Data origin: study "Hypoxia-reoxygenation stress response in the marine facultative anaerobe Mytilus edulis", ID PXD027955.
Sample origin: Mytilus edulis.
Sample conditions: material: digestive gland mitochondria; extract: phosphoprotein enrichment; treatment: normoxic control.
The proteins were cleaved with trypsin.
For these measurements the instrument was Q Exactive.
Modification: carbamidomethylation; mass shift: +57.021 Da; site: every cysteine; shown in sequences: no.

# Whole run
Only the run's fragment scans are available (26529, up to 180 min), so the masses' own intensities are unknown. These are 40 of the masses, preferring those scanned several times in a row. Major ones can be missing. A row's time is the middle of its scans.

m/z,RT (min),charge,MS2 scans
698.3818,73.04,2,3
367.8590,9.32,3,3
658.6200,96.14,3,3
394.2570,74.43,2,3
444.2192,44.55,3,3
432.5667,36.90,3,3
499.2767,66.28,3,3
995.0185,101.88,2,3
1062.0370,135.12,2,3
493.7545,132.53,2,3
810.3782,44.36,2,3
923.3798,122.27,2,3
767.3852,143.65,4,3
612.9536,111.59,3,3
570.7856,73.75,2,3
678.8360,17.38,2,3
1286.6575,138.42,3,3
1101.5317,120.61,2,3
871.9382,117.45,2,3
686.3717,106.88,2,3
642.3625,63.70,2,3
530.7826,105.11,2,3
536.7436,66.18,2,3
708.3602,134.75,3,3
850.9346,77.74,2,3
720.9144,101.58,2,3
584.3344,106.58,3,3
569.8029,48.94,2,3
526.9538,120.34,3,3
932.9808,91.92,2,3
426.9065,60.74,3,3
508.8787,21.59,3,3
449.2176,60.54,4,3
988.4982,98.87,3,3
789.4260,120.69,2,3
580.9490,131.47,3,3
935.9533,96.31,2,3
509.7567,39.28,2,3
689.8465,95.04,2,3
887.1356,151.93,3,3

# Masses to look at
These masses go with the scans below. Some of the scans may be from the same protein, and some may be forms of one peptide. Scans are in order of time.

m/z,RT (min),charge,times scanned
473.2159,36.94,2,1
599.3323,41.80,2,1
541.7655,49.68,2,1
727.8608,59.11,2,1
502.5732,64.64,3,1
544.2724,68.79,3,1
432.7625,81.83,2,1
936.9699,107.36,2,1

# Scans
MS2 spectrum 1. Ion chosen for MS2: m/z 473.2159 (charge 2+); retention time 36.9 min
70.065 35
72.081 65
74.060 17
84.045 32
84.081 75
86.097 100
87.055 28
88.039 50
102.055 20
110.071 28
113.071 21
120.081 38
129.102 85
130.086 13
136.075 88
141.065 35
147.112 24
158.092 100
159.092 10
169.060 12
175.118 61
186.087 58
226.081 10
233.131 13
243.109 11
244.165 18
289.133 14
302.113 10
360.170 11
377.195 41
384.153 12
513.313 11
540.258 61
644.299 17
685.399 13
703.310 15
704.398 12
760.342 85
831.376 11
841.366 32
Proposed peptides:
#1 NAGYYAMR | 99%
Source protein: PDPR (MEDL_41293, A0A8S3T426)
Matched peaks: a_2 158.092, immonium Y 136.075, y_6 760.342, y_1 175.118, y_4 540.258, b_2 186.087, y_3 377.195, a_1 87.055, y_2-NH3 289.133, int(GYY) 384.153, b_2-NH3 169.060, b_3 243.109, y_3-NH3 360.170, y_7 831.376, b_3-NH3 226.081

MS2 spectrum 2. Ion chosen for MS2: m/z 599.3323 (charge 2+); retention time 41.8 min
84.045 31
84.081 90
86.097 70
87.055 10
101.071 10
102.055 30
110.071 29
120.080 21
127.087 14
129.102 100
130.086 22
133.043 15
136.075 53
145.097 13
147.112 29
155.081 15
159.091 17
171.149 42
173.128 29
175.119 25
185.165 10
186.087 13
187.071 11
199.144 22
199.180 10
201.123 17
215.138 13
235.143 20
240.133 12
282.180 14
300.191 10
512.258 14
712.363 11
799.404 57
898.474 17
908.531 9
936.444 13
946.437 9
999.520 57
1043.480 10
Proposed peptides:
#1 VVTVSSLAHER | 99%
Source protein: RDH12 (MEDL_23964, A0A8S3RU06)
Matched peaks: immonium L/I 86.097, y_7 799.404, y_9 999.520, a_2 171.149, immonium E-H2O 84.045, immonium E 102.055, immonium H 110.071, y_1 175.119, b_2 199.144, y_8 898.474, b_3-H2O 282.180, y_4 512.258, b_3 300.191

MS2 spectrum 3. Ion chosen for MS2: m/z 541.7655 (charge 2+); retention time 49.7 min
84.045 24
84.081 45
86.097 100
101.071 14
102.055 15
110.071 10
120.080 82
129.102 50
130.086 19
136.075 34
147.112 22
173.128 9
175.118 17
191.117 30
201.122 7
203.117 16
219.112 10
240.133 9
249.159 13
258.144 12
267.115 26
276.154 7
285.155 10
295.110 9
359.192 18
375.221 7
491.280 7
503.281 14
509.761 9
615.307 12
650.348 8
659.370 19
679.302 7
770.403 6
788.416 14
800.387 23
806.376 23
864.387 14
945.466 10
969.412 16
Proposed peptides:
#1 M(ox)FEGVQVEK | 99%
Source protein: PDPR (MEDL_41293, A0A8S3T426)
Matched peaks: immonium F 120.080, y_1-H2O 129.102, immonium K-NH3 84.081, a_2 267.115, immonium E-H2O 84.045, y_1 147.112, y_1-NH3 130.086, y_6 659.370, immonium E 102.055, y_4 503.281, immonium Q 101.071, y_7 788.416, y_2-H2O 258.144, int(GVQ) 285.155, b_2 295.110, prec-CH4SO^2 509.761, y_3 375.221, y_2 276.154, y_7-H2O 770.403

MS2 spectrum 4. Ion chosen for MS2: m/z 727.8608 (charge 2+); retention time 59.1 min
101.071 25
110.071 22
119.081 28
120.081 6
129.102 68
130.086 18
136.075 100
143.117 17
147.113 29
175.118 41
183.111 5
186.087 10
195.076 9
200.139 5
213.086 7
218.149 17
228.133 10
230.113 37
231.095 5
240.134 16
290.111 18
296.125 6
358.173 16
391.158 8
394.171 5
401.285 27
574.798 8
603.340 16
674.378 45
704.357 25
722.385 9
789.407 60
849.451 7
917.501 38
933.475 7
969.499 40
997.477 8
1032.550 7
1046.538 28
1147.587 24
Proposed peptides:
#1 GSYTEKDASDLIR | 99%
Source protein: CAMK1 (MEDL_66573, A0A8S3VBA8)
Matched peaks: immonium Y 136.075, y_7 789.407, y_6 674.378, y_1 175.118, y_8 917.501, y_9 1046.538, y_3 401.285, y_10 1147.587, b_3-H2O 290.111, y_5 603.340, b_4-H2O 391.158, int(TE-H2O) 213.086, int(TE) 231.095

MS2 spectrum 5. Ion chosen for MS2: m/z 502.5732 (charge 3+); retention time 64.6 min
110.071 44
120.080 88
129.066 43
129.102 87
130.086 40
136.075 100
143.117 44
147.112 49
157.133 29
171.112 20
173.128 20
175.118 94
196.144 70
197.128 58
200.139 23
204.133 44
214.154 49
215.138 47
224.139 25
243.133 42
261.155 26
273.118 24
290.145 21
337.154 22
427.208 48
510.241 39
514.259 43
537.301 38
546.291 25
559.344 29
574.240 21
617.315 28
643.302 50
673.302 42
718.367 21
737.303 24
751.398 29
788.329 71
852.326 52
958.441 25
Proposed peptides:
#1 QILEAVDYM(ox)HDR | 99%
Source protein: CAMK1 (MEDL_66573, A0A8S3VBA8)
Matched peaks: immonium Y 136.075, y_1 175.118, y_6-CH4SO 788.329, y_6 852.326, a_2 214.154, y_3 427.208, immonium H 110.071, y_5-CH4SO 673.302, y_4-CH4SO 510.241, b_5-H2O 537.301, b_7-H2O 751.398, y_8-CH4SO 958.441, b_2-H2O 224.139, y_2-NH3 273.118, y_5 737.303, y_4 574.240, y_2 290.145

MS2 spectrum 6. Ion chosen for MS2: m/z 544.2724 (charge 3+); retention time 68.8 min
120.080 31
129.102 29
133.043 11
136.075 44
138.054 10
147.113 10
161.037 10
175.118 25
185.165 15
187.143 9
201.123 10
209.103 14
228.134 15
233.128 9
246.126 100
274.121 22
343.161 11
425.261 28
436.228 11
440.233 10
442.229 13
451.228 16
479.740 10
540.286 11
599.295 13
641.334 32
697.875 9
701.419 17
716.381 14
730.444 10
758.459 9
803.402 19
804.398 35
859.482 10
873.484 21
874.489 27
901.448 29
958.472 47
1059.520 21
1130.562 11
Proposed peptides:
#1 CIINATGPYTDHIR | 99%
Source protein: Glycerol-3-phosphate dehydrogenase (MEDL_36895, A0A8S3SQH3)
Matched peaks: a_2 246.126, y_8 958.472, immonium Y 136.075, y_6 804.398, y_5 641.334, y_7 901.448, y_3 425.261, y_1 175.118, b_2 274.121, y_9 1059.520, y_7^2 451.228, int(IN) 228.134, y_4 540.286, a_1 133.043, y_10 1130.562, y_8^2 479.740

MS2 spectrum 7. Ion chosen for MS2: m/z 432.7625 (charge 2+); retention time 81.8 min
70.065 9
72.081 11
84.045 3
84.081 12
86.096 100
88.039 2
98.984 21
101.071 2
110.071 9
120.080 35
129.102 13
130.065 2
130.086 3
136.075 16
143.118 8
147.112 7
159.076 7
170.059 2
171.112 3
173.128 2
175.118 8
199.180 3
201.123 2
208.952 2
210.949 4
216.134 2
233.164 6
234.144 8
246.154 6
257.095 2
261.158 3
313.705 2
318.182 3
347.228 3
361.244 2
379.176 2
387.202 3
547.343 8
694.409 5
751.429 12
Proposed peptides:
#1 LGFISLSK | 98%
Source protein: DST (MEDL_9185, A0A8S3QHD7)
Matched peaks: immonium L/I 86.096, immonium F 120.080, y_1-H2O 129.102, immonium K-NH3 84.081, y_7 751.429, a_2 143.118, y_5 547.343, y_2 234.144, y_1 147.112, int(FI-CO) 233.164, y_6 694.409, y_1-NH3 130.086, b_2 171.112, int(FI) 261.158, y_3 347.228, b_3 318.182, int(IS) 201.123, y_2-H2O 216.134, int(IS-CO) 173.128

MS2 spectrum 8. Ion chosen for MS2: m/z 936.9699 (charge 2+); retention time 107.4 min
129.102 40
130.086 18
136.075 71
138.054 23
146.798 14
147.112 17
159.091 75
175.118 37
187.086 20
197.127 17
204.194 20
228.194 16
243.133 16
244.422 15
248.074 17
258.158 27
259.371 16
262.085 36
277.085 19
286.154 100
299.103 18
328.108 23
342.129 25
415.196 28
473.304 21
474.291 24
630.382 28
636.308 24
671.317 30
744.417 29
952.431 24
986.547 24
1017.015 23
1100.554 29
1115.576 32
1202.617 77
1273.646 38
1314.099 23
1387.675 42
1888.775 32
Proposed peptides:
#1 VWEANASELENGVDVLK | 99%
Source protein: DST (MEDL_9185, A0A8S3QHD7)
Matched peaks: b_2 286.154, y_11 1202.617, immonium W 159.091, y_1-H2O 129.102, y_12 1273.646, y_10 1115.576, b_6 671.317, y_7 744.417, y_6 630.382, b_3 415.196, a_2 258.158, y_9 986.547, y_4 474.291, y_1-NH3 130.086, y_1 147.112, int(EL) 243.133

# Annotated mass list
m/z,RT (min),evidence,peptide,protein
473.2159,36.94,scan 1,NAGYYAMR,PDPR (A0A8S3T426)
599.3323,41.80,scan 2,VVTVSSLAHER,RDH12 (A0A8S3RU06)
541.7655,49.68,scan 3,M(ox)FEGVQVEK,PDPR (A0A8S3T426)
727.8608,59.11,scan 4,GSYTEKDASDLIR,CAMK1 (A0A8S3VBA8)
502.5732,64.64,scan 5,QILEAVDYM(ox)HDR,CAMK1 (A0A8S3VBA8)
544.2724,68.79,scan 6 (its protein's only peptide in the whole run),CIINATGPYTDHIR,Glycerol-3-phosphate dehydrogenase (A0A8S3SQH3) (rests on one peptide)
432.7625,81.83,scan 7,LGFISLSK,DST (A0A8S3QHD7)
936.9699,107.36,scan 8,VWEANASELENGVDVLK,DST (A0A8S3QHD7)

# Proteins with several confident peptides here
- Scans 1 and 3: 2 peptides of PDPR (MEDL_41293, A0A8S3T426). These scans cover residues 138-146 and 374-381 of its 547 residues.
- Scans 4 and 5: 2 peptides of CAMK1 (MEDL_66573, A0A8S3VBA8). These scans cover residues 117-141 of its 292 residues.
- Scans 7 and 8: 2 peptides of DST (MEDL_9185, A0A8S3QHD7). These scans cover residues 995-1011 and 2499-2506 of its 2790 residues.